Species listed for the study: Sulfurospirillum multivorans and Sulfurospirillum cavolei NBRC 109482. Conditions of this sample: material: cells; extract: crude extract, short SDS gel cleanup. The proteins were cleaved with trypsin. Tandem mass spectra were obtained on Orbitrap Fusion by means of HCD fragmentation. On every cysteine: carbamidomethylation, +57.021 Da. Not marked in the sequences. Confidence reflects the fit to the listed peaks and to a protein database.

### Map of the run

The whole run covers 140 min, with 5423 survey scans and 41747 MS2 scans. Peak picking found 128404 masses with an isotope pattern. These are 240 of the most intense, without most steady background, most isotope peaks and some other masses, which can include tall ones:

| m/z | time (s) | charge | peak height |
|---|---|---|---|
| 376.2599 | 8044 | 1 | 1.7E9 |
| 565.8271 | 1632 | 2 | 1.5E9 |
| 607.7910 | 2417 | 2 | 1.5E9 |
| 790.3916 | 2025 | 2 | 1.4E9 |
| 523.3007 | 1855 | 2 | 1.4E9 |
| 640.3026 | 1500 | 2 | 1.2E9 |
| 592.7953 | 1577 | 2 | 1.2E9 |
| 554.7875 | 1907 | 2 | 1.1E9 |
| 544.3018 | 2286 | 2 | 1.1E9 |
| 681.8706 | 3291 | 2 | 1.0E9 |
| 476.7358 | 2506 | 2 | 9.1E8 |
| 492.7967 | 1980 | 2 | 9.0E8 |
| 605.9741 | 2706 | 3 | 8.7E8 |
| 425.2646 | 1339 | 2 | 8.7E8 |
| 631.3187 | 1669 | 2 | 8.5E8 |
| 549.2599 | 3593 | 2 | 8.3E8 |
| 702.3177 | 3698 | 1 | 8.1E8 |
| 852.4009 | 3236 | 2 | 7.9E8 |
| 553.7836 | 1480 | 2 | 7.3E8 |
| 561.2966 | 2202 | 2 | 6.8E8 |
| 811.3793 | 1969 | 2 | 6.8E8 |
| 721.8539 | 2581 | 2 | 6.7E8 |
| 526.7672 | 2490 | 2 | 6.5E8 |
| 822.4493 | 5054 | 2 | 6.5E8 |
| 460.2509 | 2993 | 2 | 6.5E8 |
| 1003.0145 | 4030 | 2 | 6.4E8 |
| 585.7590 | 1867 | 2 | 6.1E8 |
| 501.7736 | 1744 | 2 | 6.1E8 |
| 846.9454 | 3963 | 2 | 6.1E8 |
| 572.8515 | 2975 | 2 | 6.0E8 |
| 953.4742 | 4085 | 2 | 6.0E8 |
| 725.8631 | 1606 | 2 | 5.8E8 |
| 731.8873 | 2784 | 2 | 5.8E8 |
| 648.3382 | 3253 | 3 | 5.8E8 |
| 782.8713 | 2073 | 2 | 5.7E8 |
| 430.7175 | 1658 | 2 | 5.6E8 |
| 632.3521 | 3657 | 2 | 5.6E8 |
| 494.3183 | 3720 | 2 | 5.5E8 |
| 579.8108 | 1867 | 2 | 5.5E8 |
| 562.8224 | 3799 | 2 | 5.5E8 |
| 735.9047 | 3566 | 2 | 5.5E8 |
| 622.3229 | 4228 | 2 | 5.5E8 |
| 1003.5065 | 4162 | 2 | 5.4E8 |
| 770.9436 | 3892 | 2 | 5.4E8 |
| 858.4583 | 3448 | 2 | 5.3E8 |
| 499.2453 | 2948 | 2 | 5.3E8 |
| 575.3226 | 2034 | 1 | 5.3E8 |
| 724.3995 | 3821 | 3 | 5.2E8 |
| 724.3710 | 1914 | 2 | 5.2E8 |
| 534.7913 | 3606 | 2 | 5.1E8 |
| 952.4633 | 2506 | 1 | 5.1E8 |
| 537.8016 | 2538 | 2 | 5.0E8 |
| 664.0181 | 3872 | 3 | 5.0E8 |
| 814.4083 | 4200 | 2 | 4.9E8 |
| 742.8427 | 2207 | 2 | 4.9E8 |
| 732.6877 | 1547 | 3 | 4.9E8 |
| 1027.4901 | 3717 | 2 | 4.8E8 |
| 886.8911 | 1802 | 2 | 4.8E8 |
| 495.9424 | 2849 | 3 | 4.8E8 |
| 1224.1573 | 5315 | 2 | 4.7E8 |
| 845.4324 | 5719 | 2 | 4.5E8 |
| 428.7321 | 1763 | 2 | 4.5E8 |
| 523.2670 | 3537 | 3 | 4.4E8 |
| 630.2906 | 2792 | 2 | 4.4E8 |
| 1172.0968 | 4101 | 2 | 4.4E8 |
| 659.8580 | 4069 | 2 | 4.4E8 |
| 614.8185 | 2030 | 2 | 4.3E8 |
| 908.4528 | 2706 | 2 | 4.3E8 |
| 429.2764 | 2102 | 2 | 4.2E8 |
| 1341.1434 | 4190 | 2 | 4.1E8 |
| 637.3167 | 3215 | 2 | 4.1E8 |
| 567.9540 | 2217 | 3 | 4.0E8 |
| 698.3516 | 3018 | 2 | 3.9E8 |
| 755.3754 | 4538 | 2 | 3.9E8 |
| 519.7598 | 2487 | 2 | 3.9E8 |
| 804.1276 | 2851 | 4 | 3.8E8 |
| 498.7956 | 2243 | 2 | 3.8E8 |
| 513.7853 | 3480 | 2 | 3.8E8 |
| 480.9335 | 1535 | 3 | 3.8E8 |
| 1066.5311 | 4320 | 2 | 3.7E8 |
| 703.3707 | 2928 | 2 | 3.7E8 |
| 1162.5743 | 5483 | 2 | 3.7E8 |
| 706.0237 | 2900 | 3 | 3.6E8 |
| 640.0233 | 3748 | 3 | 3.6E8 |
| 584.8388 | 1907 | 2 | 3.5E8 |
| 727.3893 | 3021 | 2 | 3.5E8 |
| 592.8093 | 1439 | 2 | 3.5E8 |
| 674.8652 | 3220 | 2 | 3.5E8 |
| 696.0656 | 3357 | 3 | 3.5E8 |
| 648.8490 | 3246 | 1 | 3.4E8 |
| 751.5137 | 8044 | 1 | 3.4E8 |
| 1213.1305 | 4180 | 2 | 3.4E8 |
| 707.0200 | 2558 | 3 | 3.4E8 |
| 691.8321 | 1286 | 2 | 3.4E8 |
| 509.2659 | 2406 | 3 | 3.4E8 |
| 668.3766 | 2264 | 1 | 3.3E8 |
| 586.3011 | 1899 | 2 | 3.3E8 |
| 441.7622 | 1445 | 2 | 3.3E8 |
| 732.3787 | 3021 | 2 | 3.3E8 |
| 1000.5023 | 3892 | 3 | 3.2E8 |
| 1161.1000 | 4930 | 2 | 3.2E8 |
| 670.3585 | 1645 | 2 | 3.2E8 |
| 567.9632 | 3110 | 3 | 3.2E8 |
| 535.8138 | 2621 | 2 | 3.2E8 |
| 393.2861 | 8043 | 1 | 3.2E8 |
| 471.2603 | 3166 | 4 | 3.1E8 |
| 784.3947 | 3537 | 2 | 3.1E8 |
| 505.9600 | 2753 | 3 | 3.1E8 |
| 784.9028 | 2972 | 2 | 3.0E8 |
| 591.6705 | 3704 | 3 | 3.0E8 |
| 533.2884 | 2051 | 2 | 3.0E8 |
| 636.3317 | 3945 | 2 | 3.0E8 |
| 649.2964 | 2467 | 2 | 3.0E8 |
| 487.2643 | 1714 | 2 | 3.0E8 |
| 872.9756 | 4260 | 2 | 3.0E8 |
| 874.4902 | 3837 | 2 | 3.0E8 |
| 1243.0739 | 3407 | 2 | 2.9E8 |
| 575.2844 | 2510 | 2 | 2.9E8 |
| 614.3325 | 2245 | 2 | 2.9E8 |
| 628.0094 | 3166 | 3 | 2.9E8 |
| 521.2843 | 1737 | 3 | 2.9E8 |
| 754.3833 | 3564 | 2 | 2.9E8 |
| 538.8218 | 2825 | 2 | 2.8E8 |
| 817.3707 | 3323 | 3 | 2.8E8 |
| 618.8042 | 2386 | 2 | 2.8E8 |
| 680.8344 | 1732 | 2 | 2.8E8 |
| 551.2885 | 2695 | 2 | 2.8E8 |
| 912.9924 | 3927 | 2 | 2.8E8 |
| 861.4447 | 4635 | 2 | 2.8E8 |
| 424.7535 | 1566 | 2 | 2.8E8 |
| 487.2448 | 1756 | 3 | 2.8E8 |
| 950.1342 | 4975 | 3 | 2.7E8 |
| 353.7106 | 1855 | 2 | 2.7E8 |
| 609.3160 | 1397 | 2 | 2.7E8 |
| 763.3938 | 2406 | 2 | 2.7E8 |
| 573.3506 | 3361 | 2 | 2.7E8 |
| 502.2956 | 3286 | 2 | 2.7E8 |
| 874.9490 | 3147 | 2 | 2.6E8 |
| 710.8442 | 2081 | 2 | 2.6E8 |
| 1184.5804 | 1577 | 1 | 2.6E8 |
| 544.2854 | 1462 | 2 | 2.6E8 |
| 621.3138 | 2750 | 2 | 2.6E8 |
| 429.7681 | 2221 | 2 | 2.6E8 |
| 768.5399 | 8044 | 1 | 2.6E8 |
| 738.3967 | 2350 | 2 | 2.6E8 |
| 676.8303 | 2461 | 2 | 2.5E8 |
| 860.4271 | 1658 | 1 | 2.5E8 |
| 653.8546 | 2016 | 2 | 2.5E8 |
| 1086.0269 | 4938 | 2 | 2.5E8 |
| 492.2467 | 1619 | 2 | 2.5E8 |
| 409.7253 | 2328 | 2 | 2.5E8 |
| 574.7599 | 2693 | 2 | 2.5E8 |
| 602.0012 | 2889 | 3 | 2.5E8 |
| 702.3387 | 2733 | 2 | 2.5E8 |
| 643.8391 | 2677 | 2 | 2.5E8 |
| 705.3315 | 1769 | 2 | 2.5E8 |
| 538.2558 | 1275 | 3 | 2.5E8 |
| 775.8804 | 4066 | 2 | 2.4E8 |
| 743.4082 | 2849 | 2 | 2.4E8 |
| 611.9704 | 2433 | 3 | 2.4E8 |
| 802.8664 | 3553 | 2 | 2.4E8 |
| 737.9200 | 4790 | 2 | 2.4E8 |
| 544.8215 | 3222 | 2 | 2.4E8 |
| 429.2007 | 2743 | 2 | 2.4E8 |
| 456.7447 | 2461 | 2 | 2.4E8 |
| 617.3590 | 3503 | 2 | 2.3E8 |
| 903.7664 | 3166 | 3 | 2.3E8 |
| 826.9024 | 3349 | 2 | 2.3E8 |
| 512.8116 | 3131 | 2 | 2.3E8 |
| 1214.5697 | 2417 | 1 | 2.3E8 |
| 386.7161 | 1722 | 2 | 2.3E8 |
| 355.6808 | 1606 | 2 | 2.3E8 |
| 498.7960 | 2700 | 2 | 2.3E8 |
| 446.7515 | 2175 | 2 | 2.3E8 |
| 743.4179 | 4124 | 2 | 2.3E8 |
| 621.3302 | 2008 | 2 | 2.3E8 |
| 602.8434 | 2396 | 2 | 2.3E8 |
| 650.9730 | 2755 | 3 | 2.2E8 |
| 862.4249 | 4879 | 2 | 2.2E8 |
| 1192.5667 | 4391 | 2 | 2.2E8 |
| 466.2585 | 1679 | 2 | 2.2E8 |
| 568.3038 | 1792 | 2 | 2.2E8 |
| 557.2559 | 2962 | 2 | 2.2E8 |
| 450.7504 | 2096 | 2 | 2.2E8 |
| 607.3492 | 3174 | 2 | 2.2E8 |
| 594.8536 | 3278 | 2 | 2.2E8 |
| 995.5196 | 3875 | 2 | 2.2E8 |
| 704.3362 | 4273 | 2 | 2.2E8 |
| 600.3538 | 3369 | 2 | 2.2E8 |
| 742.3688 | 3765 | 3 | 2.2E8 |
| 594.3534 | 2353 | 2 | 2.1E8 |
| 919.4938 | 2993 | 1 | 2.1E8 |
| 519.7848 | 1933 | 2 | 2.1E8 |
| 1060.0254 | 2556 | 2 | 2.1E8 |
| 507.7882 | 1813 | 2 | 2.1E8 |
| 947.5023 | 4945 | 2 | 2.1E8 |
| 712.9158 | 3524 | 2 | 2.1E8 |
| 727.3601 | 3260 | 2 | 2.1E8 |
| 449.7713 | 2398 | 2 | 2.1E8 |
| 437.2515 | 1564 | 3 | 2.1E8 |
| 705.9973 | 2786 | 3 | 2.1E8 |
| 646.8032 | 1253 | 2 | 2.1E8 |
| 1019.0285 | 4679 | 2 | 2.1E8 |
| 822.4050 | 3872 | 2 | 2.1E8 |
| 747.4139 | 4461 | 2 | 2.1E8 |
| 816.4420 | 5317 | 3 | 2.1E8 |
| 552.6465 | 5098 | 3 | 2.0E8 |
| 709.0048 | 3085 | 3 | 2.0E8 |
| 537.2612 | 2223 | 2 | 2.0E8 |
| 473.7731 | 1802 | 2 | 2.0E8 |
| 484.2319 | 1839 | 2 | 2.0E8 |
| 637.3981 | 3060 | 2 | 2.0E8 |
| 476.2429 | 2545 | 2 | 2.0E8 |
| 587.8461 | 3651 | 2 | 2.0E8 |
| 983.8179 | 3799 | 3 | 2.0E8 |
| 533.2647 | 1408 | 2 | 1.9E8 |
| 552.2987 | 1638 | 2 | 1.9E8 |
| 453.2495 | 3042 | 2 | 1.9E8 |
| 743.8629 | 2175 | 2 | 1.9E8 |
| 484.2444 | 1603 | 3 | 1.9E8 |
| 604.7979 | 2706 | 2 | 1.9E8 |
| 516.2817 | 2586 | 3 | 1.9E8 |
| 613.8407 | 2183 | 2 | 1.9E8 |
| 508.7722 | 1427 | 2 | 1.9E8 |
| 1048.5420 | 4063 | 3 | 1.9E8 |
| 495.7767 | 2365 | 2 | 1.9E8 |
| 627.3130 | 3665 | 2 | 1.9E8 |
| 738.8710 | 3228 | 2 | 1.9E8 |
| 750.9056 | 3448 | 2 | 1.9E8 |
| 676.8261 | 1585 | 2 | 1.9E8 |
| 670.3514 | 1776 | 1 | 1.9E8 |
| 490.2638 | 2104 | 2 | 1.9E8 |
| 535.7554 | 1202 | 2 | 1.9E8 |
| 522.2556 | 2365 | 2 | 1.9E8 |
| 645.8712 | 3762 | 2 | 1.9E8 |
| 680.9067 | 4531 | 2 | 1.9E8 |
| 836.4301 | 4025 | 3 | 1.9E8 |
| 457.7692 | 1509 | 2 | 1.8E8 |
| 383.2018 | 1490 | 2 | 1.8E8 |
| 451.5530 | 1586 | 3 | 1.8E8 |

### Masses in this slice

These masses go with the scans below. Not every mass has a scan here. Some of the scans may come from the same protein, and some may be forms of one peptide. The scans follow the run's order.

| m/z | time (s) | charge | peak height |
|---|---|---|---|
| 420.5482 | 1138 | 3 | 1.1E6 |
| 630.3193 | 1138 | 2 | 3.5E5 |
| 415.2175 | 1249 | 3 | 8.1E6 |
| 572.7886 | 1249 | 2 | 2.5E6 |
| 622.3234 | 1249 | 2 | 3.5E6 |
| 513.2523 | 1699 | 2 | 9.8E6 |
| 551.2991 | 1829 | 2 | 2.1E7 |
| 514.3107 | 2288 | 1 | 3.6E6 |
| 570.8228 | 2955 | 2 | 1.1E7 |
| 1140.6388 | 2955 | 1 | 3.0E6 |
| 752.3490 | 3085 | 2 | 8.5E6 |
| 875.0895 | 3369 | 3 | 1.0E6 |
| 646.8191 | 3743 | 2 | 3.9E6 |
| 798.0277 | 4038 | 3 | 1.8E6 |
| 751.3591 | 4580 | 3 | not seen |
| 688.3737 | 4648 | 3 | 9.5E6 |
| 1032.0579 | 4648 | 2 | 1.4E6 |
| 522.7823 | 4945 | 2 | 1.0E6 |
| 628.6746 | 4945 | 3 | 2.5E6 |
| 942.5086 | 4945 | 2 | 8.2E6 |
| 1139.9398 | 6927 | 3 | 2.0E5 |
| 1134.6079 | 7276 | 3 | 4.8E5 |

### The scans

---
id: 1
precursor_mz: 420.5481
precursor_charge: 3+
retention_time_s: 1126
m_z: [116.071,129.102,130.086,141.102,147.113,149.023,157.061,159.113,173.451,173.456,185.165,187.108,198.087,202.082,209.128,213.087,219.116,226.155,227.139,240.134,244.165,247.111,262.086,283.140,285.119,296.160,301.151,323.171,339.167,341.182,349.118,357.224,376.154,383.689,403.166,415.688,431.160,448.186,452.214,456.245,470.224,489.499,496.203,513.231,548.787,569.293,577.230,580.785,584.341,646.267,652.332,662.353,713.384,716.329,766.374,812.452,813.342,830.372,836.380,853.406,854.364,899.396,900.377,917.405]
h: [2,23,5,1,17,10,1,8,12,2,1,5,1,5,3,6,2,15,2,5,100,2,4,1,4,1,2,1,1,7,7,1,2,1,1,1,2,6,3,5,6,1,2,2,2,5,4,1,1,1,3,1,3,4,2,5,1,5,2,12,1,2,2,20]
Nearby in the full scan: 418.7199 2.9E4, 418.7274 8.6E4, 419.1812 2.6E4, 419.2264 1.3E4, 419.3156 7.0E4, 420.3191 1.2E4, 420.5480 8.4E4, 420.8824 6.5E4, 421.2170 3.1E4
Putative IDs: {"VSNM[+15.9949]VEKPDPK": "99%"}
Peak identities: 129.102 [y1-H2O], 130.086 [y1-NH3], 147.113 [y1], 159.113 [a2], 187.108 [b2], 202.082 [int SN], 213.087 [int PD], 219.116 [int M[+15.9949]V-CO], 226.155 [y2-H2O], 227.139 [y2-NH3], 244.165 [y2], 247.111 [int M[+15.9949]V], 262.086 [int NM[+15.9949]], 283.140 [b3-H2O], 301.151 [b3], 341.182 [y3-H2O], 349.118 [int SNM[+15.9949]], 376.154 [int M[+15.9949]VE], 431.160 [b4-NH3], 448.186 [b4], 456.245 [y4], 470.224 [int EKPD], 548.787 [y10-CH4SO++], 580.785 [y10++], 584.341 [y5], 713.384 [y6], 812.452 [y7]

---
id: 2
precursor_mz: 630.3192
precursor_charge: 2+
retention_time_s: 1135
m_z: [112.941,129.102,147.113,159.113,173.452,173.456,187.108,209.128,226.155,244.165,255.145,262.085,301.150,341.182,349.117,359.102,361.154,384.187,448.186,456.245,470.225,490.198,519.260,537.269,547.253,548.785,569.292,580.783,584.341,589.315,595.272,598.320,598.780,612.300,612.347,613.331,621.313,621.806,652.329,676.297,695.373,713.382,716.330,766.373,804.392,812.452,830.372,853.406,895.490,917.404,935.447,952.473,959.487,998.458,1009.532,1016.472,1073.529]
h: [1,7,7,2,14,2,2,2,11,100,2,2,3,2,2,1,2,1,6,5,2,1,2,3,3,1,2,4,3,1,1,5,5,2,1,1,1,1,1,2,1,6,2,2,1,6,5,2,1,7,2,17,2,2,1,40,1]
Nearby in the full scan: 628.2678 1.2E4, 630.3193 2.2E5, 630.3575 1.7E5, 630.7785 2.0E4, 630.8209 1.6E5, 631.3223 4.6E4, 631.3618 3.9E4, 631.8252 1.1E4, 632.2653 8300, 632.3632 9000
The same neutral mass as scan 1, at another charge and at about the same time. The peaks in common include that scan's b4, y1, y2, y4, y5, y6, y7 and y10++.
Putative IDs: {"VSNM[+15.9949]VEKPDPK": "99%"}
Peak identities: 129.102 [y1-H2O], 147.113 [y1], 159.113 [a2], 187.108 [b2], 226.155 [y2-H2O], 244.165 [y2], 262.085 [int NM[+15.9949]], 301.150 [b3], 341.182 [y3-H2O], 349.117 [int SNM[+15.9949]], 361.154 [int NM[+15.9949]V], 384.187 [b4-CH4SO], 448.186 [b4], 456.245 [y4], 470.225 [int EKPD], 490.198 [int NM[+15.9949]VE], 519.260 [a5], 537.269 [y9++], 547.253 [b5], 548.785 [y10-CH4SO++], 580.783 [y10++], 584.341 [y5], 598.320 [precursor-CH4SO++], 612.300 [b6-CH4SO], 621.313 [precursor-H2O++], 621.806 [precursor-NH3++], 676.297 [b6], 695.373 [y6-H2O], 713.382 [y6], 804.392 [b7], 812.452 [y7], 895.490 [y8-CH4SO], 952.473 [b9-CH4SO], 959.487 [y8], 998.458 [b9-H2O], 1009.532 [y9-CH4SO], 1016.472 [b9], 1073.529 [y9]

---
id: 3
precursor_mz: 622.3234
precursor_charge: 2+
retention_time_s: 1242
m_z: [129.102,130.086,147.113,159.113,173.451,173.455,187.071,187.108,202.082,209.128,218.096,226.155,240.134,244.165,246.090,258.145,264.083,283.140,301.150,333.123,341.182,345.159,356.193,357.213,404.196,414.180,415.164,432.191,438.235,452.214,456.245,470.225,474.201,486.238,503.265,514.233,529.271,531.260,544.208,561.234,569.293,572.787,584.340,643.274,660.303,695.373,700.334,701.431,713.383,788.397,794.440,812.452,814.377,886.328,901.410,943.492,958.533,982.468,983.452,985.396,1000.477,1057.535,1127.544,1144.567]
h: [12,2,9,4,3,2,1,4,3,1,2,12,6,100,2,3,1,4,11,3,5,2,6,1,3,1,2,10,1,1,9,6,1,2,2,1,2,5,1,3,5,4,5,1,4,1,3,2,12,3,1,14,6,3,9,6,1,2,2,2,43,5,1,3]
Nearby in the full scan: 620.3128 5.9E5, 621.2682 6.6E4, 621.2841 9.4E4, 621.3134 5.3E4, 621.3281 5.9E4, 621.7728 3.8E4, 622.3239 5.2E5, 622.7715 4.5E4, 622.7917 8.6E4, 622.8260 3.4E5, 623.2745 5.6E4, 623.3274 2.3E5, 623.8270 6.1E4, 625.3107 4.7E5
Relative to scan 1, the neutral mass is about 15.99 Da lighter. The peaks in common include that scan's b2, b3, y1, y2, y4, y5, y6 and y7. Moved by the same mass, divided by the ion's charge: scan 1's b4 to 432.191, y10++ to 572.787.
Putative IDs: {"VSNMVEKPDPK": "99%"}
Peak identities: 129.102 [y1-H2O], 130.086 [y1-NH3], 147.113 [y1], 159.113 [a2], 187.108 [b2], 202.082 [int SN], 218.096 [int NM-CO], 226.155 [y2-H2O], 240.134 [int EK-H2O], 244.165 [y2], 246.090 [int NM], 258.145 [int EK], 283.140 [b3-H2O], 301.150 [b3], 333.123 [int SNM], 341.182 [y3-H2O], 345.159 [int NMV], 357.213 [int VEK], 404.196 [a4], 414.180 [b4-H2O], 415.164 [b4-NH3], 432.191 [b4], 438.235 [y4-H2O], 456.245 [y4], 470.225 [int EKPD], 474.201 [int NMVE], 503.265 [a5], 514.233 [b5-NH3], 529.271 [y9++], 531.260 [b5], 572.787 [y10++], 584.340 [y5], 643.274 [b6-NH3], 660.303 [b6], 695.373 [y6-H2O], 713.383 [y6], 788.397 [b7], 794.440 [y7-H2O], 812.452 [y7], 943.492 [y8], 982.468 [b9-H2O], 983.452 [b9-NH3], 1000.477 [b9], 1057.535 [y9], 1127.544 [y10-NH3], 1144.567 [y10]

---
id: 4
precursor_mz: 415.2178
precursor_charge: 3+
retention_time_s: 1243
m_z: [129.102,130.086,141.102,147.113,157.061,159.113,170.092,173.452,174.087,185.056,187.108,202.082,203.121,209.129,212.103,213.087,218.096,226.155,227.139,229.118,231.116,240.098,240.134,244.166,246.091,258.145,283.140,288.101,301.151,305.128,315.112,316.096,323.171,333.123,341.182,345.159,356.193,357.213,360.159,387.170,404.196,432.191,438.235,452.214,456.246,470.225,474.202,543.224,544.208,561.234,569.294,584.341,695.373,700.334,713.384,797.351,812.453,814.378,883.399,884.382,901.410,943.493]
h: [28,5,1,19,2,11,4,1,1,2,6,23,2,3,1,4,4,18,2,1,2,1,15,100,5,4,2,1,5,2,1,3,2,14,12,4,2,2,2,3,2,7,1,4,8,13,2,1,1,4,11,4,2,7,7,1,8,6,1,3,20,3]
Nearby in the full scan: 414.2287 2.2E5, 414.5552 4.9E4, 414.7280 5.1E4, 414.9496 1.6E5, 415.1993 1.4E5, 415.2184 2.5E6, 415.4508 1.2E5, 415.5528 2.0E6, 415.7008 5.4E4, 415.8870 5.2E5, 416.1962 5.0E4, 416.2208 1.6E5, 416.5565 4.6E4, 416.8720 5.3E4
Same neutral mass as scan 3, at another charge and at about the same time. Shared peaks include that scan's b4, y1, y2, y4, y5, y6, y7 and y8.
Putative IDs: {"VSNMVEKPDPK": "99%"}
Peak identities: 129.102 [y1-H2O], 130.086 [y1-NH3], 147.113 [y1], 159.113 [a2], 174.087 [int SN-CO], 187.108 [b2], 202.082 [int SN], 203.121 [int MV-CO], 213.087 [int PD], 218.096 [int NM-CO], 226.155 [y2-H2O], 227.139 [y2-NH3], 229.118 [int VE], 231.116 [int MV], 240.134 [int EK-H2O], 244.166 [y2], 246.091 [int NM], 258.145 [int EK], 283.140 [b3-H2O], 301.151 [b3], 315.112 [int SNM-H2O], 333.123 [int SNM], 341.182 [y3-H2O], 345.159 [int NMV], 357.213 [int VEK], 360.159 [int MVE], 404.196 [a4], 432.191 [b4], 438.235 [y4-H2O], 456.246 [y4], 470.225 [int EKPD], 474.202 [int NMVE], 584.341 [y5], 695.373 [y6-H2O], 713.384 [y6], 812.453 [y7], 943.493 [y8]

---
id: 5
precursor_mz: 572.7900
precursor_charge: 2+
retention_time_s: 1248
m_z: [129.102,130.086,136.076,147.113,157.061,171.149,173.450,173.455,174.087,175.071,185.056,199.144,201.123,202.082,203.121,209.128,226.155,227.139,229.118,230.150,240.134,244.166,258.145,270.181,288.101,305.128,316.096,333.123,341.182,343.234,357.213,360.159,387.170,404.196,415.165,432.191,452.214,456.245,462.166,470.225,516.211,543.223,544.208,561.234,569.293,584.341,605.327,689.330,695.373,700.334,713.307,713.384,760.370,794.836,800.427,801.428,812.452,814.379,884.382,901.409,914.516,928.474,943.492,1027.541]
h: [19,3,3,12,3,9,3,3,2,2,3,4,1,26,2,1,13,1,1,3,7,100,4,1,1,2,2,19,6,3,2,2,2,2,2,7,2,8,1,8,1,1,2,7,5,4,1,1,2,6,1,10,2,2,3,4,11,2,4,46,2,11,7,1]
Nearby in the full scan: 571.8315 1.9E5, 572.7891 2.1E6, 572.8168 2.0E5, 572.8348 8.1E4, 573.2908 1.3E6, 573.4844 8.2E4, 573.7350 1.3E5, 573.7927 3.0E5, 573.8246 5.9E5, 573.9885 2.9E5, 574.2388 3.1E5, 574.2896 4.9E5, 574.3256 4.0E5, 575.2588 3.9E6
Relative to scan 4, this peptide measures about 99.07 Da lighter. The two peak together, so the shorter may have broken off the longer in the ion source. The peaks in common include that scan's y1, y2, y4, y5, y6, y7 and y8. Shifted by that mass: that scan's b3 to 202.082 (b2 here), b4 to 333.123 (b3 here).
Putative IDs: {"SNMVEKPDPK": "99%"}
Peak identities: 129.102 [y1-H2O], 130.086 [y1-NH3], 147.113 [y1], 174.087 [a2], 185.056 [b2-NH3], 201.123 [int VE-CO], 202.082 [b2], 226.155 [y2-H2O], 227.139 [y2-NH3], 229.118 [int VE], 230.150 [int EK-CO], 240.134 [int EK-H2O], 244.166 [y2], 258.145 [int EK], 305.128 [a3], 316.096 [b3-NH3], 333.123 [b3], 341.182 [y3-H2O], 357.213 [int VEK], 360.159 [int MVE], 404.196 [a4], 415.165 [b4-NH3], 432.191 [b4], 456.245 [y4], 470.225 [int EKPD], 543.223 [b5-H2O], 544.208 [b5-NH3], 561.234 [b5], 584.341 [y5], 689.330 [b6], 695.373 [y6-H2O], 713.384 [y6], 812.452 [y7], 884.382 [b8-NH3], 901.409 [b8], 943.492 [y8]

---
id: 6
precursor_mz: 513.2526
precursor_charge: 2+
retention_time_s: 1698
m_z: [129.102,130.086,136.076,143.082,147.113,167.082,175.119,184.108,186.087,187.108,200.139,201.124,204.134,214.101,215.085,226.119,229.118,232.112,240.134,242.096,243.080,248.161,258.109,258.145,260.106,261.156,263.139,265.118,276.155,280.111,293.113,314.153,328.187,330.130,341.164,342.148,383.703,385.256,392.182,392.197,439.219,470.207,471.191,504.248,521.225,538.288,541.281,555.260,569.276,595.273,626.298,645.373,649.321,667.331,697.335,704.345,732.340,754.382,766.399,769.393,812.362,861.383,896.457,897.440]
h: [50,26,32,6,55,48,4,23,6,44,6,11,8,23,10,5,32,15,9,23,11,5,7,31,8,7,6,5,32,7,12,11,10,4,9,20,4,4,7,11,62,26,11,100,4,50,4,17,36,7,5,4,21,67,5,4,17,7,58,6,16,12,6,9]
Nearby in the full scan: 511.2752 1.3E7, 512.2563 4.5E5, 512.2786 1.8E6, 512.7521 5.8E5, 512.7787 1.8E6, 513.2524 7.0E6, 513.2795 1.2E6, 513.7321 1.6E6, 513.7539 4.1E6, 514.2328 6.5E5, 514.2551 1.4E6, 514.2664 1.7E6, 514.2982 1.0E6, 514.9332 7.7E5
Putative IDs: {"QMVEVYEK": "99%"}
Peak identities: 129.102 [y1-H2O], 130.086 [y1-NH3], 136.076 [imm Y], 147.113 [y1], 201.124 [int VE-CO], 229.118 [int VE], 232.112 [a2], 242.096 [b2-H2O], 243.080 [b2-NH3], 258.145 [y2-H2O], 260.106 [b2], 263.139 [int VY], 265.118 [int YE-CO], 276.155 [y2], 293.113 [int YE], 328.187 [int VEV], 341.164 [b3-H2O], 342.148 [b3-NH3], 383.703 [y6++], 392.182 [int EVY], 439.219 [y3], 470.207 [b4-H2O], 471.191 [b4-NH3], 504.248 [precursor-H2O++], 521.225 [int EVYE], 538.288 [y4], 569.276 [b5-H2O], 649.321 [y5-H2O], 667.331 [y5], 732.340 [b6-H2O], 766.399 [y6], 861.383 [b7-H2O], 897.440 [y7]

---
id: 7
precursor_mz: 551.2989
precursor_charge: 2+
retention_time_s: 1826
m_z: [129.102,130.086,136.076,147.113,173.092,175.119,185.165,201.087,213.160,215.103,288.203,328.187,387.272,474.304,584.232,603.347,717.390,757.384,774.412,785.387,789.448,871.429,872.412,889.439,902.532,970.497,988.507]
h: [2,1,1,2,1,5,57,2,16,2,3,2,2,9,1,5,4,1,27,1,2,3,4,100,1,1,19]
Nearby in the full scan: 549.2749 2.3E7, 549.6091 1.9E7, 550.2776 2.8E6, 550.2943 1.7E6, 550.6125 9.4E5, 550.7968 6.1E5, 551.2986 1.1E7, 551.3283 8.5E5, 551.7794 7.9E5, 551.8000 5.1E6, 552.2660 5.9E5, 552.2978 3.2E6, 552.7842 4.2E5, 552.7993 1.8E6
Putative IDs: {"IVDGNESVLR": "99%"}
Peak identities: 175.119 [y1], 185.165 [a2], 213.160 [b2], 215.103 [int VD], 288.203 [y2], 328.187 [b3], 387.272 [y3], 474.304 [y4], 603.347 [y5], 717.390 [y6], 757.384 [y7-NH3], 774.412 [y7], 871.429 [y8-H2O], 872.412 [y8-NH3], 889.439 [y8], 970.497 [y9-H2O], 988.507 [y9]

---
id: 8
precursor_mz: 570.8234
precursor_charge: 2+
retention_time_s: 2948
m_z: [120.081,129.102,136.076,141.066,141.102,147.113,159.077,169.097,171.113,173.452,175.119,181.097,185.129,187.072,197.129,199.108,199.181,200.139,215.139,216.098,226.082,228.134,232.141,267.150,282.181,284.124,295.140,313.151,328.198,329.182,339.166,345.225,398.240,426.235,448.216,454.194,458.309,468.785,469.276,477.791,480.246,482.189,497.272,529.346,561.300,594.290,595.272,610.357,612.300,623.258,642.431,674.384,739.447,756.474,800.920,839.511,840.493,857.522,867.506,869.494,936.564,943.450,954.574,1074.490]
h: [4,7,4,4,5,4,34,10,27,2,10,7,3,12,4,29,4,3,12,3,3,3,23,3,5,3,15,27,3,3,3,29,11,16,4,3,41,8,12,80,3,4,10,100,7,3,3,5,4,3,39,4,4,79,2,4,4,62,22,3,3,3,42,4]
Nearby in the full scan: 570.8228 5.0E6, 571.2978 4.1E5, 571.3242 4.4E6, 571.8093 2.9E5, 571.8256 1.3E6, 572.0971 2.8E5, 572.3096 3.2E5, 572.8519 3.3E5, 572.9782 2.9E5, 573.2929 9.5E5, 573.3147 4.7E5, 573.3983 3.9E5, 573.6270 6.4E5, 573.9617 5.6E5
Putative IDs: {"DAPTNLAIIGR": "99%"}
Peak identities: 141.102 [int AP-CO], 159.077 [a2], 169.097 [int AP], 171.113 [int IG], 175.119 [y1], 181.097 [int PT-H2O], 185.129 [int LA], 187.072 [b2], 199.108 [int PT], 200.139 [int NL-CO], 216.098 [int TN], 228.134 [int NL], 232.141 [y2], 284.124 [b3], 295.140 [int PTN-H2O], 313.151 [int PTN], 328.198 [y3-NH3], 329.182 [int TNL], 345.225 [y3], 426.235 [int PTNL], 458.309 [y4], 468.785 [y9-H2O++], 469.276 [y9-NH3++], 477.791 [y9++], 482.189 [b5-NH3], 497.272 [int PTNLA], 529.346 [y5], 594.290 [b6-H2O], 595.272 [b6-NH3], 610.357 [int PTNLAI], 612.300 [b6], 642.431 [y6], 739.447 [y7-NH3], 756.474 [y7], 839.511 [y8-H2O], 840.493 [y8-NH3], 857.522 [y8], 936.564 [y9-H2O], 954.574 [y9]

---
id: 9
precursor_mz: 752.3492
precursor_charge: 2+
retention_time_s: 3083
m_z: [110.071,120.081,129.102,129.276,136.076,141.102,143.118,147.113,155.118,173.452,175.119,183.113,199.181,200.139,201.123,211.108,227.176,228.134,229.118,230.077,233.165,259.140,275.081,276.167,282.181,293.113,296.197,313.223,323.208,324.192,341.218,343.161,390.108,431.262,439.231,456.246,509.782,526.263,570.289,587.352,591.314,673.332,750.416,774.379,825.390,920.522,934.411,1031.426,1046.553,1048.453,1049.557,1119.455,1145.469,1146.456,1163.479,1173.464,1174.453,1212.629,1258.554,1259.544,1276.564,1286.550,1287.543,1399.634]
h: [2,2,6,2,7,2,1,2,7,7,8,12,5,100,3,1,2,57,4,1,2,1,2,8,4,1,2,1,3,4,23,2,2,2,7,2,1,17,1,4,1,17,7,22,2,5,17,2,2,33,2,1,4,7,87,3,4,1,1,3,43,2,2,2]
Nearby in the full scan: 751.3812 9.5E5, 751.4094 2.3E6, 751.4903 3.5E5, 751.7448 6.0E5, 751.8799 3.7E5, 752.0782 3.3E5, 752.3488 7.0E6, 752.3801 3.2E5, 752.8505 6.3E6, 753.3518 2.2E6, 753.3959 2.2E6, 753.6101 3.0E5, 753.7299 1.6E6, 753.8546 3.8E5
Putative IDs: {"NLIDNCTFSYTR": "99%"}
Peak identities: 120.081 [imm F], 136.076 [imm Y], 175.119 [y1], 199.181 [int LI-CO], 200.139 [a2], 201.123 [int ID-CO], 211.108 [b2-NH3], 227.176 [int LI], 228.134 [b2], 229.118 [int ID], 230.077 [int DN], 259.140 [y2-NH3], 275.081 [int NC], 276.167 [y2], 313.223 [a3], 323.208 [b3-H2O], 324.192 [b3-NH3], 341.218 [b3], 343.161 [int IDN], 390.108 [int DNC], 439.231 [y3], 456.246 [b4], 526.263 [y4], 570.289 [b5], 673.332 [y5], 774.379 [y6], 934.411 [y7], 1031.426 [y8-NH3], 1048.453 [y8], 1145.469 [y9-H2O], 1146.456 [y9-NH3], 1163.479 [y9], 1258.554 [y10-H2O], 1259.544 [y10-NH3], 1276.564 [y10]

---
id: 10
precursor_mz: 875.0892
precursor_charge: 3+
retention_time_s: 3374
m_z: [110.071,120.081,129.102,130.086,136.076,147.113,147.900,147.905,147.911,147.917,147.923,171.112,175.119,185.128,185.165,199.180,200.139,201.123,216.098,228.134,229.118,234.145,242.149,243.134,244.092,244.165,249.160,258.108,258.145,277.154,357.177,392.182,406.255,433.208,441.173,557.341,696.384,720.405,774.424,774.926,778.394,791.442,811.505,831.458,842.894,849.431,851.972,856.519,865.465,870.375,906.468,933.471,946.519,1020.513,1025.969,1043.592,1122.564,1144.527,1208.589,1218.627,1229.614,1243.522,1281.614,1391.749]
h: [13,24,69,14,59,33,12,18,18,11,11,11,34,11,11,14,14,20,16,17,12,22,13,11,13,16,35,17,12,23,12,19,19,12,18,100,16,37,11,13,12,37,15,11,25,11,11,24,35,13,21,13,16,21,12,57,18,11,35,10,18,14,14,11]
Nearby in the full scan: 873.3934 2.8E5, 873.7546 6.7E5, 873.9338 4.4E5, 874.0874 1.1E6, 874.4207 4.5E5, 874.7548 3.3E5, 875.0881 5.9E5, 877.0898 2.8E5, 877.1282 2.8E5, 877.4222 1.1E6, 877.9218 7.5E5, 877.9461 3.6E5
Putative IDs: none found

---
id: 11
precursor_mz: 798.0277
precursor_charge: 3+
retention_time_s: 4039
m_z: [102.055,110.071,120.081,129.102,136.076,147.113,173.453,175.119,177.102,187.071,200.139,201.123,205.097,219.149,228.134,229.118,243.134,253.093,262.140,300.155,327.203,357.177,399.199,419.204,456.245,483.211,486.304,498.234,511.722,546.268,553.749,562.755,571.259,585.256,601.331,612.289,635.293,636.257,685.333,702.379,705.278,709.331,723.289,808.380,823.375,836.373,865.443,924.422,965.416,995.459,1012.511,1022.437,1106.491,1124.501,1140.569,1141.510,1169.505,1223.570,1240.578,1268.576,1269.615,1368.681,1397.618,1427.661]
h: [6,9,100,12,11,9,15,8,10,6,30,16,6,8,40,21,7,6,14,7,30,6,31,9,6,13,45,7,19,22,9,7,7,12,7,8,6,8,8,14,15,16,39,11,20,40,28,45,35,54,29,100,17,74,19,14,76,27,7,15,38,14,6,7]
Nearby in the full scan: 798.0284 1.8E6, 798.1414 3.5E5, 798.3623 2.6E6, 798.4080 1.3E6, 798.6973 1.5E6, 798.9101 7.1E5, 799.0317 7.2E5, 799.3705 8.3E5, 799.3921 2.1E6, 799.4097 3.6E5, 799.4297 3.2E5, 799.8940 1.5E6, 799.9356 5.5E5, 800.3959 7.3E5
Putative IDs: {"RFDCGSIEGFVEATNYFHDK": "99%"}
Peak identities: 102.055 [imm E], 110.071 [imm H], 120.081 [imm F], 129.102 [y1-H2O], 136.076 [imm Y], 147.113 [y1], 177.102 [int GF-CO], 187.071 [int EG], 201.123 [int SI], 205.097 [int GF], 229.118 [int VE], 243.134 [int IE], 253.093 [int HD], 262.140 [y2], 300.155 [int IEG], 399.199 [y3], 419.204 [b3], 483.211 [b8++], 498.234 [y8++], 511.722 [b9++], 546.268 [y4], 553.749 [y9-H2O++], 562.755 [y9++], 585.256 [b10++], 612.289 [y10++], 636.257 [b5], 705.278 [b6-H2O], 709.331 [y5], 723.289 [b6], 808.380 [a7], 823.375 [y6], 836.373 [b7], 924.422 [y7], 965.416 [b8], 995.459 [y8], 1022.437 [b9], 1106.491 [y9-H2O], 1124.501 [y9], 1141.510 [a10], 1169.505 [b10], 1223.570 [y10], 1240.578 [a11], 1268.576 [b11], 1397.618 [b12], 1427.661 [y12]
Apparently also in the isolation window: NLVEQFYTDPLTR (2+), giving 175.119 [y1], 228.134 [b2], 327.203 [b3], 456.245 [b4], 486.304 [y4], 601.331 [y5], 702.379 [y6], 865.443 [y7], 1012.511 [y8], 1140.569 [y9], 1269.615 [y10], 1368.681 [y11]

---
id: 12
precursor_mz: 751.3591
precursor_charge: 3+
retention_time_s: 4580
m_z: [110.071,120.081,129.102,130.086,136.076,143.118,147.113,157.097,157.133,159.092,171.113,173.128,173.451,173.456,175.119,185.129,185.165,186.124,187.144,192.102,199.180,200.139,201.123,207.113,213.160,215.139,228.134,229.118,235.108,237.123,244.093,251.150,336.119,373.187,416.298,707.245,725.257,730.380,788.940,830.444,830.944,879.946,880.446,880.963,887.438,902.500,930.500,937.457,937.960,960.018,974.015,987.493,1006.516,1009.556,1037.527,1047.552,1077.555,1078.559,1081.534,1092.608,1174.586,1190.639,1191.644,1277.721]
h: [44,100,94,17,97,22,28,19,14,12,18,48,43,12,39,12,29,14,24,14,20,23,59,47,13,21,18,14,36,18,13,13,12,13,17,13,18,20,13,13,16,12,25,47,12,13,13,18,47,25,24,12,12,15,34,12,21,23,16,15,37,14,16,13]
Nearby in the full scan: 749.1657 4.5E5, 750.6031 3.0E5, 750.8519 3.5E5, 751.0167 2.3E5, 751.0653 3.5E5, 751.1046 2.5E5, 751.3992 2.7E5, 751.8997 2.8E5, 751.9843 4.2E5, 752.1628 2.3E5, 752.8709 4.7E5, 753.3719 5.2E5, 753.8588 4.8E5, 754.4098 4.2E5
Putative IDs: unknown

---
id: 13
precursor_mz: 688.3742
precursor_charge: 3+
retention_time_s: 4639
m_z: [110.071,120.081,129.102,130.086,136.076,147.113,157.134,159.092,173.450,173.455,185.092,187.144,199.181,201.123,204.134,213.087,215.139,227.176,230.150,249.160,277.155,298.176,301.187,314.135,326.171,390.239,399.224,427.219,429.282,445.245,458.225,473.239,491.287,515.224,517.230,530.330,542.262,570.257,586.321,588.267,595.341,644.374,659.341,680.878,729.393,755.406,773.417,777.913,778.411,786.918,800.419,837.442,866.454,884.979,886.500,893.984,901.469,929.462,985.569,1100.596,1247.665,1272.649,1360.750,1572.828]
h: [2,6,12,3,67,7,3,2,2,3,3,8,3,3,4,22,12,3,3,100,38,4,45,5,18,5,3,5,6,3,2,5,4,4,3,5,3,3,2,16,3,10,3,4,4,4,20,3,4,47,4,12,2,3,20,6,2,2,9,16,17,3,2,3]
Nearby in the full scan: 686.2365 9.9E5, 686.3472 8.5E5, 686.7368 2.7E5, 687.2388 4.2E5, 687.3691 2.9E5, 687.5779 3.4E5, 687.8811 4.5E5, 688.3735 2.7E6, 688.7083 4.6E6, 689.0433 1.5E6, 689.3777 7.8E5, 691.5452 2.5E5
Putative IDs: {"YILTPDIFDVIENTKPGK": "99%"}
Peak identities: 120.081 [imm F], 129.102 [y1-H2O], 130.086 [y1-NH3], 136.076 [imm Y], 147.113 [y1], 185.092 [int PD-CO], 187.144 [int LT-CO], 199.181 [int IL-CO], 204.134 [y2], 213.087 [int PD], 215.139 [int LT], 227.176 [int IL], 230.150 [int TK], 249.160 [a2], 277.155 [b2], 301.187 [y3], 314.135 [int TPD], 326.171 [int PDI], 390.239 [b3], 427.219 [int LTPD], 429.282 [y4], 458.225 [int IENT], 473.239 [int PDIF], 491.287 [b4], 530.330 [y5], 588.267 [int PDIFD], 644.374 [y6], 680.878 [y12++], 729.393 [y13-H2O++], 755.406 [y7-H2O], 773.417 [y7], 777.913 [y14-H2O++], 778.411 [y14-NH3++], 786.918 [y14++], 837.442 [y15++], 884.979 [y16-H2O++], 886.500 [y8], 893.984 [y16++], 985.569 [y9], 1100.596 [y10], 1247.665 [y11], 1360.750 [y12], 1572.828 [y14]

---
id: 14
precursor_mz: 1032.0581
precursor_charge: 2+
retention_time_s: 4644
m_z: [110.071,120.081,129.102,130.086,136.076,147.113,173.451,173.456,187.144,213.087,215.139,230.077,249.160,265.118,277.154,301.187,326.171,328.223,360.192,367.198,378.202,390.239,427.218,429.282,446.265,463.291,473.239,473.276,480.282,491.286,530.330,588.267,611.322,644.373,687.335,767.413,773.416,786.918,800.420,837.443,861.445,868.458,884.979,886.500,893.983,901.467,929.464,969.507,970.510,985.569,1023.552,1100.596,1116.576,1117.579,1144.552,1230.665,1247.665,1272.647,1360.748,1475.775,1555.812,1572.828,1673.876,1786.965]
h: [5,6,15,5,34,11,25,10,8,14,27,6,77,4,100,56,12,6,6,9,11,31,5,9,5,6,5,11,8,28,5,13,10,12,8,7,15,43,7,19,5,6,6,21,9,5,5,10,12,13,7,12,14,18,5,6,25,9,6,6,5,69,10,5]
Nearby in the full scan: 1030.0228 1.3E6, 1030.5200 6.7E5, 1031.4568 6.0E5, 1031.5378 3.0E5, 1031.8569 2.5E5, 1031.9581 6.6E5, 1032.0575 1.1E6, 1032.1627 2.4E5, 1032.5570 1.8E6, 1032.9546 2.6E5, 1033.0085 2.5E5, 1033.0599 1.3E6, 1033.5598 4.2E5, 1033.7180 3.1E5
The same neutral mass as scan 13, at another charge and at about the same time. Recurring here: scan 13's y9, y10, y11, y12, y14, y14++, y15++ and y16++.
Putative IDs: {"YILTPDIFDVIENTKPGK": "99%"}
Peak identities: 120.081 [imm F], 129.102 [y1-H2O], 130.086 [y1-NH3], 136.076 [imm Y], 147.113 [y1], 187.144 [int LT-CO], 213.087 [int PD], 215.139 [int LT], 249.160 [a2], 277.154 [b2], 301.187 [y3], 326.171 [int PDI], 328.223 [int ILT], 390.239 [b3], 427.218 [int LTPD], 429.282 [y4], 463.291 [a4], 473.239 [int PDIF], 473.276 [b4-H2O], 491.286 [b4], 530.330 [y5], 588.267 [int PDIFD], 644.373 [y6], 687.335 [int PDIFDV], 773.416 [y7], 786.918 [y14++], 837.443 [y15++], 884.979 [y16-H2O++], 886.500 [y8], 893.983 [y16++], 985.569 [y9], 1023.552 [precursor-NH3++], 1100.596 [y10], 1247.665 [y11], 1360.748 [y12], 1475.775 [y13], 1555.812 [y14-NH3], 1572.828 [y14], 1673.876 [y15], 1786.965 [y16]

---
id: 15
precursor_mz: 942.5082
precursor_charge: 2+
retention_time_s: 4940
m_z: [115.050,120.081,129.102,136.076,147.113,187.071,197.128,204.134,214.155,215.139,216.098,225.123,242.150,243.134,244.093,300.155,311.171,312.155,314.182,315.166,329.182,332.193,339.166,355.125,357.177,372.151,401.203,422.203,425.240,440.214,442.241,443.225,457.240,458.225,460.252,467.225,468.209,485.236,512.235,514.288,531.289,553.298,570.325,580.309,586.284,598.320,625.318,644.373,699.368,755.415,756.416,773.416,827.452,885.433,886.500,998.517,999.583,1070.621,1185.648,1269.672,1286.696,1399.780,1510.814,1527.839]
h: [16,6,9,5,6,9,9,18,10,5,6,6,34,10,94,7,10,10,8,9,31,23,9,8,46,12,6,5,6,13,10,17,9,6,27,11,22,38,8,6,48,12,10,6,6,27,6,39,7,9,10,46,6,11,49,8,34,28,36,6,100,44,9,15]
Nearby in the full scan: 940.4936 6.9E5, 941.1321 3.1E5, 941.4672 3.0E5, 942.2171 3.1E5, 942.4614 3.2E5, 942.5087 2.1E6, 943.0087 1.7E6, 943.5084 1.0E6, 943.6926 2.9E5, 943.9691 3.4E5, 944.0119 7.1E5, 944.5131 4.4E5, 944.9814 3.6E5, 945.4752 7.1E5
Putative IDs: {"GGEIQITDALLELAQQGK": "99%"}
Peak identities: 115.050 [b2], 129.102 [y1-H2O], 147.113 [y1], 187.071 [int GE], 197.128 [int IT-H2O], 204.134 [y2], 214.155 [int IQ-CO], 215.139 [int IT], 216.098 [a3], 225.123 [int EI-H2O], 242.150 [int IQ], 243.134 [int EI], 244.093 [b3], 300.155 [int GEI], 314.182 [y3-H2O], 315.166 [y3-NH3], 329.182 [a4], 332.193 [y3], 339.166 [b4-H2O], 357.177 [b4], 401.203 [int ITDA], 442.241 [y4-H2O], 443.225 [y4-NH3], 457.240 [a5], 458.225 [int QITD], 460.252 [y4], 467.225 [b5-H2O], 468.209 [b5-NH3], 485.236 [b5], 531.289 [y5], 570.325 [a6], 580.309 [b6-H2O], 598.320 [b6], 644.373 [y6], 699.368 [b7], 773.416 [y7], 885.433 [b9], 886.500 [y8], 998.517 [b10], 999.583 [y9], 1070.621 [y10], 1185.648 [y11], 1269.672 [y12-NH3], 1286.696 [y12], 1399.780 [y13], 1510.814 [y14-NH3], 1527.839 [y14]

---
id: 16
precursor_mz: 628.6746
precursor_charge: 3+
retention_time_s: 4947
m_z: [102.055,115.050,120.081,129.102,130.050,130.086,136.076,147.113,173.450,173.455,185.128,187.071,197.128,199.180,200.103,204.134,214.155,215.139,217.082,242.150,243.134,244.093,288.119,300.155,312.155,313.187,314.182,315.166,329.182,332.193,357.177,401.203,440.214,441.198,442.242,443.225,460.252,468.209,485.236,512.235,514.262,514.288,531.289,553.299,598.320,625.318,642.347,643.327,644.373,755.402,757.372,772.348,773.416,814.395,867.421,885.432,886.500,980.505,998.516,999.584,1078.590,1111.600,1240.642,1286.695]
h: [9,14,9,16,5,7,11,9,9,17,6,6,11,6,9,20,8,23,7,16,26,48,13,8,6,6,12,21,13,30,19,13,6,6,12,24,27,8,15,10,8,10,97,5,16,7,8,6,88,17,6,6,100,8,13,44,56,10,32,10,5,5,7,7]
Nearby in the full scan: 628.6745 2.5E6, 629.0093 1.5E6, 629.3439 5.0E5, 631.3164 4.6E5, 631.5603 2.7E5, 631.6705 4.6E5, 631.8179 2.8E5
Same neutral mass as scan 15, at another charge and at about the same time. Recurring here: scan 15's y3, y4, y5, y6, y7, y8, y9 and y12.
Putative IDs: {"GGEIQITDALLELAQQGK": "99%"}
Peak identities: 102.055 [imm E], 115.050 [b2], 129.102 [y1-H2O], 130.086 [y1-NH3], 147.113 [y1], 185.128 [int AL], 187.071 [int GE], 197.128 [int IT-H2O], 200.103 [int AQ], 204.134 [y2], 214.155 [int IQ-CO], 215.139 [int IT], 217.082 [int TD], 242.150 [int IQ], 243.134 [int EI], 244.093 [b3], 288.119 [int TDA], 300.155 [int GEI], 313.187 [int LAQ], 314.182 [y3-H2O], 315.166 [y3-NH3], 329.182 [a4], 332.193 [y3], 357.177 [b4], 401.203 [int ITDA], 442.242 [y4-H2O], 443.225 [y4-NH3], 460.252 [y4], 468.209 [b5-NH3], 485.236 [b5], 514.262 [y5-NH3], 531.289 [y5], 598.320 [b6], 644.373 [y6], 755.402 [y7-H2O], 773.416 [y7], 814.395 [b8], 867.421 [b9-H2O], 885.432 [b9], 886.500 [y8], 980.505 [b10-H2O], 998.516 [b10], 999.584 [y9], 1111.600 [b11], 1240.642 [b12], 1286.695 [y12]

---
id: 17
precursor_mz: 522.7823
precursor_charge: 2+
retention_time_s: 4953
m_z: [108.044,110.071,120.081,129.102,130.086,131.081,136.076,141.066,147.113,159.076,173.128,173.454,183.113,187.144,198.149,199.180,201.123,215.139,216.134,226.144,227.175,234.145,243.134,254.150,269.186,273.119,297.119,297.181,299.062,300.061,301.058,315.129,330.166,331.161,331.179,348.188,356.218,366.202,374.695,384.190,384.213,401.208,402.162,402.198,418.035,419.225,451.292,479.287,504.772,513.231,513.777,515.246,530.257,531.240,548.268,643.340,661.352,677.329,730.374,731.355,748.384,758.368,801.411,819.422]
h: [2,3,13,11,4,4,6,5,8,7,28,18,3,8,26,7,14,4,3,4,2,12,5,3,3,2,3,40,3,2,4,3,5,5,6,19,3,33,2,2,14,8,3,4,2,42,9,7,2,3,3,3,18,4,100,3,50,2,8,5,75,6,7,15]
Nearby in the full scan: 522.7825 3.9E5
Putative IDs: unidentified

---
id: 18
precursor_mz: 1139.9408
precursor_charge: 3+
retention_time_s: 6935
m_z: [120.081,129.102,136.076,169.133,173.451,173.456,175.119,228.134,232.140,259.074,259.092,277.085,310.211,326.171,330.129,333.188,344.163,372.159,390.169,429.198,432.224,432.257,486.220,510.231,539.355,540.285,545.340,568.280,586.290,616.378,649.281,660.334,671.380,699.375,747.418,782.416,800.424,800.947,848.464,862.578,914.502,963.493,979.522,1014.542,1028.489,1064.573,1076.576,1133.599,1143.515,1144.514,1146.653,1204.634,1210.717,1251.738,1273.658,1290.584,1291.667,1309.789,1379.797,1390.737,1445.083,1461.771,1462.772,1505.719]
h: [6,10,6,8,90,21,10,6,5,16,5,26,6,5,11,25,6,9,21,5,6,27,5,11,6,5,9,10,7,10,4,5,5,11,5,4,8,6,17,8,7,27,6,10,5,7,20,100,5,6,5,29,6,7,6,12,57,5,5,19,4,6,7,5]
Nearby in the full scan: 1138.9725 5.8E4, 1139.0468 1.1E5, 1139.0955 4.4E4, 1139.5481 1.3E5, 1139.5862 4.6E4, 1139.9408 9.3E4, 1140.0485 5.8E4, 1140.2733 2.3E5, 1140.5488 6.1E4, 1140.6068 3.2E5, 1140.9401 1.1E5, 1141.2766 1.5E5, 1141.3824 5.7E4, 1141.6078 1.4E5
Putative IDs: {"EM[+15.9949]LPVLTKPLIQYGVEEAVSAGIDTMAIVTGR": "99%"}
Peak identities: 136.076 [imm Y], 175.119 [y1], 232.140 [y2], 259.074 [b2-H2O], 259.092 [int EE], 277.085 [b2], 310.211 [int LPV], 326.171 [b3-CH4SO], 330.129 [int EEA], 333.188 [y3], 372.159 [b3-H2O], 390.169 [b3], 429.198 [int VEEA], 432.257 [y4], 539.355 [int PVLTK], 545.340 [y5], 568.280 [b5-H2O], 586.290 [b5], 616.378 [y6], 671.380 [a6], 699.375 [b6], 747.418 [y7], 782.416 [b7-H2O], 800.424 [b7], 848.464 [y8], 914.502 [b16++], 963.493 [y9], 1014.542 [b18++], 1076.576 [y10], 1133.599 [y11], 1204.634 [y12], 1251.738 [b11], 1273.658 [y13-H2O], 1291.667 [y13], 1379.797 [b12], 1390.737 [y14], 1461.771 [y15], 1462.772 [y15 isotope]

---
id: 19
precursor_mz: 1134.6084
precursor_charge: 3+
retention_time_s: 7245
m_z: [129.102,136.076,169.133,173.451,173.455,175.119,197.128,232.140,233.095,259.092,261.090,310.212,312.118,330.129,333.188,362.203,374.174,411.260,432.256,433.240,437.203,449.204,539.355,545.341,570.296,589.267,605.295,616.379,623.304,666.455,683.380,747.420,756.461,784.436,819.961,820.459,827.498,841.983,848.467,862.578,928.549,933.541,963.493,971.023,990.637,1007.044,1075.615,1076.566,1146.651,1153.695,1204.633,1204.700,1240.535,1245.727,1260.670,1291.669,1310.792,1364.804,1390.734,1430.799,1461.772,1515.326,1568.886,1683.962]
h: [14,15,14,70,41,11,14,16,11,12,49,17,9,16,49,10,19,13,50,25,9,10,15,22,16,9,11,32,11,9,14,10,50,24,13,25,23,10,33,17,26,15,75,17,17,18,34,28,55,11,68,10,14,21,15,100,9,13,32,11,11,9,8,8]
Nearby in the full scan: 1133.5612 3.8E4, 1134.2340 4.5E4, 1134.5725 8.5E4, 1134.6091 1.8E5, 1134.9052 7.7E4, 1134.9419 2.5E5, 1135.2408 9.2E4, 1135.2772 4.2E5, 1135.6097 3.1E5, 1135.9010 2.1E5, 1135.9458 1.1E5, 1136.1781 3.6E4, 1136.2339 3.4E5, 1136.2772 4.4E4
Against scan 18, the neutral mass is about 16.00 Da lighter. The peaks in common include that scan's y6, y7, y8, y9, y12, y13, y14 and y15. Shifted by that mass: that scan's b2 to 261.090, b3 to 374.174, b5 to 570.296, b6 to 683.380.
Putative IDs: {"EMLPVLTKPLIQYGVEEAVSAGIDTMAIVTGR": "98%"}
Peak identities: 136.076 [imm Y], 169.133 [int PV-CO], 175.119 [y1], 197.128 [int PV], 232.140 [y2], 233.095 [a2], 259.092 [int EE], 261.090 [b2], 310.212 [int LPV], 312.118 [int EEA-H2O], 330.129 [int EEA], 333.188 [y3], 374.174 [b3], 411.260 [int PVLT], 432.256 [y4], 449.204 [int YGVE], 539.355 [int PVLTK], 545.341 [y5], 570.296 [b5], 616.379 [y6], 683.380 [b6], 747.420 [y7], 841.983 [b15++], 848.467 [y8], 963.493 [y9], 971.023 [b17++], 1204.633 [y12], 1291.669 [y13], 1390.734 [y14], 1461.772 [y15]

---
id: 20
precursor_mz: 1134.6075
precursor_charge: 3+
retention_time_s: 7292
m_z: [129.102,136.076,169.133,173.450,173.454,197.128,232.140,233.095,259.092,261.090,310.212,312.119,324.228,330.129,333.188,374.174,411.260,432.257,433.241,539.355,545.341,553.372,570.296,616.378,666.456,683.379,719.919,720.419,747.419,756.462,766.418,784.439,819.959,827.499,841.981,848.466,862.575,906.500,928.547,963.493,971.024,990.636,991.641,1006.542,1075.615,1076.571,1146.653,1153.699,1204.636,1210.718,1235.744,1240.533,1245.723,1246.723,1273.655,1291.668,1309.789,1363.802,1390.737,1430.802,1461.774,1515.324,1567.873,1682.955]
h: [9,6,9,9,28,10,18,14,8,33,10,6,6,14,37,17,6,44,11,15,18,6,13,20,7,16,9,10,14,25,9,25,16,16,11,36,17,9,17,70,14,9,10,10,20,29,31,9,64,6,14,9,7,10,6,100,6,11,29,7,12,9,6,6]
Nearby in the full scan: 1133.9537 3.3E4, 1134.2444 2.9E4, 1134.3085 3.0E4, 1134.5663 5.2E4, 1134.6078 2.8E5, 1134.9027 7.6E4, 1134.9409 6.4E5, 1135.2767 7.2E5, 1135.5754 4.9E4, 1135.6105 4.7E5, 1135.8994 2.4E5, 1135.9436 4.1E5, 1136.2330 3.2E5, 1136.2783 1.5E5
Same precursor as scan 19. Shared peaks include scan 19's y6, y7, y8, y9, y12, y13, y14 and y15.
Putative IDs: {"EMLPVLTKPLIQYGVEEAVSAGIDTMAIVTGR": "98%"}
Peak identities: 136.076 [imm Y], 169.133 [int PV-CO], 197.128 [int PV], 232.140 [y2], 233.095 [a2], 259.092 [int EE], 261.090 [b2], 310.212 [int LPV], 312.119 [int EEA-H2O], 324.228 [int PLI], 330.129 [int EEA], 333.188 [y3], 374.174 [b3], 411.260 [int PVLT], 432.257 [y4], 539.355 [int PVLTK], 545.341 [y5], 570.296 [b5], 616.378 [y6], 683.379 [b6], 747.419 [y7], 766.418 [b7-H2O], 841.981 [b15++], 848.466 [y8], 906.500 [b16++], 963.493 [y9], 971.024 [b17++], 1006.542 [b18++], 1076.571 [y10], 1204.636 [y12], 1235.744 [b11], 1273.655 [y13-H2O], 1291.668 [y13], 1363.802 [b12], 1390.737 [y14], 1461.774 [y15], 1682.955 [b15]

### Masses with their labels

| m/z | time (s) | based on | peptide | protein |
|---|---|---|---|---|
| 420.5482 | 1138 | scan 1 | VSNM[+15.9949]VEKPDPK | galU |
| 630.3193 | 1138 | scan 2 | VSNM[+15.9949]VEKPDPK | galU |
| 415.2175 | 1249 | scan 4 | VSNMVEKPDPK | galU |
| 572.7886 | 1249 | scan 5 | SNMVEKPDPK | galU |
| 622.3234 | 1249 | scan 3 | VSNMVEKPDPK | galU |
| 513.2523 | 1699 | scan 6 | QMVEVYEK | galU |
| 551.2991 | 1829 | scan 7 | IVDGNESVLR | galU |
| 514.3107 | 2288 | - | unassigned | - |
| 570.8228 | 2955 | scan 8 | DAPTNLAIIGR | galU |
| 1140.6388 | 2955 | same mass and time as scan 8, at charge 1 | DAPTNLAIIGR | galU |
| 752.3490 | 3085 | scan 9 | NLIDNCTFSYTR | galU |
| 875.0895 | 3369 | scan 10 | unassigned | - |
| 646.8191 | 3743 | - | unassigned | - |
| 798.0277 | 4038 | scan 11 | RFDCGSIEGFVEATNYFHDK | galU |
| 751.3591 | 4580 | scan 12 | unassigned | - |
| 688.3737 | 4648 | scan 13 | YILTPDIFDVIENTKPGK | galU |
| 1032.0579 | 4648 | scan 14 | YILTPDIFDVIENTKPGK | galU |
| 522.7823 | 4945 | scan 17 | unassigned | - |
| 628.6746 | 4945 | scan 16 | GGEIQITDALLELAQQGK | galU |
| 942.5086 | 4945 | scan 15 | GGEIQITDALLELAQQGK | galU |
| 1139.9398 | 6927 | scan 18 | EM[+15.9949]LPVLTKPLIQYGVEEAVSAGIDTMAIVTGR | galU |
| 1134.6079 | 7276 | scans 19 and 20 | EMLPVLTKPLIQYGVEEAVSAGIDTMAIVTGR | galU |

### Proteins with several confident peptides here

- Scans 1, 2, 3, 4, 5, 6, 7, 8, 9, 11, 13, 14, 15, 16, 18, 19 and 20: 10 peptides of UTP--glucose-1-phosphate uridylyltransferase (galU, A0AA86AKX8). These scans cover residues 40-71, 104-115, 158-165, 191-258 and 268-287 of its 289 residues.